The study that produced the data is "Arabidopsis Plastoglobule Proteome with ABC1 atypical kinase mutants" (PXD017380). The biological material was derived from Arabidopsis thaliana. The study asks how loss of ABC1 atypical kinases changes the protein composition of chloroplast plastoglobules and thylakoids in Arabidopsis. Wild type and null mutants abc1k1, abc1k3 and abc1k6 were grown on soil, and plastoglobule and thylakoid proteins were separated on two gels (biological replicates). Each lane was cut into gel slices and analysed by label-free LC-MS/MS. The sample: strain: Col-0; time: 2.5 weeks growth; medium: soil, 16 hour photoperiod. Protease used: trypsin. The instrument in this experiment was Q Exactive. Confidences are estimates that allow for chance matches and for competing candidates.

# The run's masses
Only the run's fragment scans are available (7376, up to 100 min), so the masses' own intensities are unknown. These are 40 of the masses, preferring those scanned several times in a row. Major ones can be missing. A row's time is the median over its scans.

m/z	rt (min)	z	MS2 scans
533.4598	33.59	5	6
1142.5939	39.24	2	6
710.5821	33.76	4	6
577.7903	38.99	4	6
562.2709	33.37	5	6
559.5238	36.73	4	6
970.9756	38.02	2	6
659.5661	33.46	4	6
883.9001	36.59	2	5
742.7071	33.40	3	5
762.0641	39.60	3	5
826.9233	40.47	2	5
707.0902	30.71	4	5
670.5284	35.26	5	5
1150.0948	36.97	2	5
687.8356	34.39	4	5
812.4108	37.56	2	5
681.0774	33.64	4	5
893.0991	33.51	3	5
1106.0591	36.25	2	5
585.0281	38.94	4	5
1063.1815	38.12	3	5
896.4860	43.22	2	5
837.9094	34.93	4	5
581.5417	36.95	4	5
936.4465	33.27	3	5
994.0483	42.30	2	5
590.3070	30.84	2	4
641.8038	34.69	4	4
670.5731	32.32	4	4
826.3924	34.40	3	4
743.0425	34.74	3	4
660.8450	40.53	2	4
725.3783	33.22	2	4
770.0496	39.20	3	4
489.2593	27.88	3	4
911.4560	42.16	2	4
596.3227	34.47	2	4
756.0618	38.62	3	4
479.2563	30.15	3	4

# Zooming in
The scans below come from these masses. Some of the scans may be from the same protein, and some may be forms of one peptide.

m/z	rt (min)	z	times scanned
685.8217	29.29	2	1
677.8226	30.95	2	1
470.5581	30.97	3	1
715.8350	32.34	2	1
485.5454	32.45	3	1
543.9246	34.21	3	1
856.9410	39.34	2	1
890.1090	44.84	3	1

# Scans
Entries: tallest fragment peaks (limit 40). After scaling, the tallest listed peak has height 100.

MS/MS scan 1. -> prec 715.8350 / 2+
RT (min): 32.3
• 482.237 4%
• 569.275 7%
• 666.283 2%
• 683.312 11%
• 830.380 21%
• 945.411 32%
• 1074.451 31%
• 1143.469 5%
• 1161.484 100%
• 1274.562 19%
Proposed sequence: GVISEDFNSYGSR
Match probability: 0.99
Marked peaks:
m/z 482.237: y4
m/z 569.275: y5
m/z 666.283: y6-NH3
m/z 683.312: y6
m/z 830.380: y7
m/z 945.411: y8
m/z 1074.451: y9
m/z 1143.469: y10-H2O
m/z 1161.484: y10
m/z 1274.562: y11

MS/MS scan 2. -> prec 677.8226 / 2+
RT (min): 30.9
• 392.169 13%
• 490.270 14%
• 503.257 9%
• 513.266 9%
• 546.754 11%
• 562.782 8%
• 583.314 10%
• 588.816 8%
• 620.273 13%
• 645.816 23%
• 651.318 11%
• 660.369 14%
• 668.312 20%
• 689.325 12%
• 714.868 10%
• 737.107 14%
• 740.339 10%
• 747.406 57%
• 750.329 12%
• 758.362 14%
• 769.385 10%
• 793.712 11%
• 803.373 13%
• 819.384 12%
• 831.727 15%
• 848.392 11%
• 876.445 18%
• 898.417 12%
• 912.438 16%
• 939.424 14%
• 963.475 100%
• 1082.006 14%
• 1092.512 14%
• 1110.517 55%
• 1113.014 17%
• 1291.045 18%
Proposed sequence: MLM(ox)SESGIDLSR
Match probability: 0.98
Marked peaks:
m/z 392.169: b3
m/z 490.270: y4
m/z 546.754: y10-H2O++
m/z 660.369: y6
m/z 747.406: y7
m/z 876.445: y8
m/z 963.475: y9
m/z 1092.512: y10-H2O
m/z 1110.517: y10

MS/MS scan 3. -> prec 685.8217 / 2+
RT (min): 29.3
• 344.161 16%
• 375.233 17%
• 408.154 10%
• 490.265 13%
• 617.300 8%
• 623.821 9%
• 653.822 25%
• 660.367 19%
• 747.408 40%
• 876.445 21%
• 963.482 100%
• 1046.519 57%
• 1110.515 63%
Against scan 2, this peptide measures about 16.00 Da heavier. The peaks in common include that scan's y4, y6, y7, y8, y9 and y10.
Proposed sequence: M(ox)LM(ox)SESGIDLSR
Match probability: 0.99
Marked peaks:
m/z 375.233: y3
m/z 490.265: y4
m/z 653.822: precursor-CH4SO++
m/z 660.367: y6
m/z 747.408: y7
m/z 876.445: y8
m/z 963.482: y9
m/z 1046.519: y10-CH4SO
m/z 1110.515: y10

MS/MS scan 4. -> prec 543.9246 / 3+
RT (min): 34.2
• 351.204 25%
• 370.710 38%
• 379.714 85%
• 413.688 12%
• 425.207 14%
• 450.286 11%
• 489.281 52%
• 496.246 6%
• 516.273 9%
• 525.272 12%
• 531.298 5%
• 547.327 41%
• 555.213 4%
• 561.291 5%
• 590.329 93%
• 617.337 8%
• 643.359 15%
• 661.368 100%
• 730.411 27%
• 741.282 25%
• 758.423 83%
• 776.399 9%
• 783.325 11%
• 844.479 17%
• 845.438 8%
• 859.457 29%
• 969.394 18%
Proposed sequence: ADWHAC(cam)LDNPVGFK
Match probability: 0.90
Marked peaks:
m/z 351.204: y3
m/z 547.327: y5
m/z 555.213: internal WHAC(cam)
m/z 661.368: y6
m/z 741.282: b6
m/z 776.399: y7
m/z 969.394: b8

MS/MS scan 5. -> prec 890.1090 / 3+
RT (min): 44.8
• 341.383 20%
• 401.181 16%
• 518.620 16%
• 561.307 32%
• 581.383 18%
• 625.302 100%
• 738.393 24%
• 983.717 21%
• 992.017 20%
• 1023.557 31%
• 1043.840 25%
Proposed sequence: DVWPSNEEVAQVVQYSVLPSM(ox)FK
Match probability: 0.60
Marked peaks:
m/z 401.181: b3
m/z 561.307: y5-CH4SO
m/z 625.302: y5
m/z 738.393: y6
m/z 1023.557: y9-CH4SO

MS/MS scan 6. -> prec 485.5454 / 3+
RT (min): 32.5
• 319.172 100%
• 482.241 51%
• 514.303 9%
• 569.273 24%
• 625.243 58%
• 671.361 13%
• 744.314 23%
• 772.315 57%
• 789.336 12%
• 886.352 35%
Proposed sequence: GVISEDFNSYGSR, carrying an aluminium ion in place of three protons (+23.958 Da) at an undetermined site
Match probability: 0.40
Marked peaks:
m/z 319.172: y3
m/z 482.241: y4
m/z 569.273: y5
m/z 625.243: b6
m/z 744.314: a7
m/z 772.315: b7
m/z 886.352: b8

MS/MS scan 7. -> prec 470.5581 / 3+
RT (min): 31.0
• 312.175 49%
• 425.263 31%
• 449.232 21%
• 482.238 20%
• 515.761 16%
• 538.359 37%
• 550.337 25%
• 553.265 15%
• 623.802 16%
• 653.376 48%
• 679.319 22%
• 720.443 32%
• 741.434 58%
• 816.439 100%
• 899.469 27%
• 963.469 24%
Proposed sequence: VTDMM(ox)YDLIHR
Match probability: 0.98
Marked peaks:
m/z 312.175: y2
m/z 425.263: y3
m/z 482.238: y7++
m/z 653.376: y5
m/z 816.439: y6
m/z 899.469: y7-CH4SO
m/z 963.469: y7

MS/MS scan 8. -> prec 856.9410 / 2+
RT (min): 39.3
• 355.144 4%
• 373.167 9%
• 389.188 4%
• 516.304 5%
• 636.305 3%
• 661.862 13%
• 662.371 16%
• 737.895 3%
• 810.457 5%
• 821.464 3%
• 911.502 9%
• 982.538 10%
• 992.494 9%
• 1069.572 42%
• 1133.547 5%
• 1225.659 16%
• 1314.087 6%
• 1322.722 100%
Proposed sequence: MASTPGVSATFFNALAK
Match probability: 0.90
Marked peaks:
m/z 661.862: y13++
m/z 810.457: y7
m/z 911.502: y8
m/z 982.538: y9
m/z 1069.572: y10
m/z 1225.659: y12
m/z 1322.722: y13

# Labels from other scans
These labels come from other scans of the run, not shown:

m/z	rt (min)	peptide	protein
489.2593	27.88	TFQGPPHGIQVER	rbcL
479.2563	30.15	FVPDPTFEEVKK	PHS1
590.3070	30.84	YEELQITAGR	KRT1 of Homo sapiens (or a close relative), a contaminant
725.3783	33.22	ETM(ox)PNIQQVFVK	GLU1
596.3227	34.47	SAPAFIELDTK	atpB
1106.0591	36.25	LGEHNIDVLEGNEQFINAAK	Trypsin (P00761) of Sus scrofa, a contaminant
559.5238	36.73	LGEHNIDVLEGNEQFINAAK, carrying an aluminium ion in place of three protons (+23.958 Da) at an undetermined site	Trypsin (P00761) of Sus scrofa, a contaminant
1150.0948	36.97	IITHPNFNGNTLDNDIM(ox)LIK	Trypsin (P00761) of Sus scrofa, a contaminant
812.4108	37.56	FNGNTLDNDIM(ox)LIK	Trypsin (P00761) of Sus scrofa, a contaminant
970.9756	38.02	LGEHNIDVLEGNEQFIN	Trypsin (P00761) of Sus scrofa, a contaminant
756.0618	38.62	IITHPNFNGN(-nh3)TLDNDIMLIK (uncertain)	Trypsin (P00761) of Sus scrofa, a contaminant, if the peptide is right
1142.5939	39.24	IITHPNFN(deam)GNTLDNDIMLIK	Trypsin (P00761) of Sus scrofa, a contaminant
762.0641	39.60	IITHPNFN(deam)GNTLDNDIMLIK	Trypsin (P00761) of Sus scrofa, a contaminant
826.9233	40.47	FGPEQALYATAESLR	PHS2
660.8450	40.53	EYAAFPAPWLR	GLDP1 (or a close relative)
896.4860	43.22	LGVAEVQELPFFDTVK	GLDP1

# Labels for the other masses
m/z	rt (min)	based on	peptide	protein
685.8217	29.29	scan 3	M(ox)LM(ox)SESGIDLSR	AKHSDH1
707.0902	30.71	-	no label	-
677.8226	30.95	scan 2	MLM(ox)SESGIDLSR	AKHSDH1
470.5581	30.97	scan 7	VTDMM(ox)YDLIHR	AKHSDH1
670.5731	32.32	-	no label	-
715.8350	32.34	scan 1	GVISEDFNSYGSR	ACO2
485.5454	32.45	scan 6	GVISEDFNSYGSR, carrying an aluminium ion in place of three protons (+23.958 Da) at an undetermined site (only a guess)	ACO2, if the peptide is right
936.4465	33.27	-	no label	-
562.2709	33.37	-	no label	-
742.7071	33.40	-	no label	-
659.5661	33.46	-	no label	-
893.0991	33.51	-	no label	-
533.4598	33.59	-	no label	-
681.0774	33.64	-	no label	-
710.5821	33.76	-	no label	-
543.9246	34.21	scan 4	ADWHAC(cam)LDNPVGFK	ACO2
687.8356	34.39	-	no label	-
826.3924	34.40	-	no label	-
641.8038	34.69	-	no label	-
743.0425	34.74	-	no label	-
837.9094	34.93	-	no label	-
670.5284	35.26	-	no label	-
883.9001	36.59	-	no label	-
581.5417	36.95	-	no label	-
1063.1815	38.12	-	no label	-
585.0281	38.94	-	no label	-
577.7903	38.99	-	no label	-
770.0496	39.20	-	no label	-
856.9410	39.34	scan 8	MASTPGVSATFFNALAK	AKHSDH1
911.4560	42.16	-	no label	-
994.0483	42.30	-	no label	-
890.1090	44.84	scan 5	DVWPSNEEVAQVVQYSVLPSM(ox)FK (uncertain)	ACO2, if the peptide is right

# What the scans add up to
- Scans 1 and 4: 2 peptides of Aconitate hydratase 2, mitochondrial (ACO2, Q94A28). These scans cover residues 488-501 and 801-813 of its 995 residues. Scans 5 and 6 may belong here too.
- Scans 2, 3, 7 and 8: 3 peptides of Bifunctional aspartokinase/homoserine dehydrogenase 1, chloroplastic (AKHSDH1, Q9SA18). These scans cover residues 125-135, 493-509 and 597-608 of its 911 residues.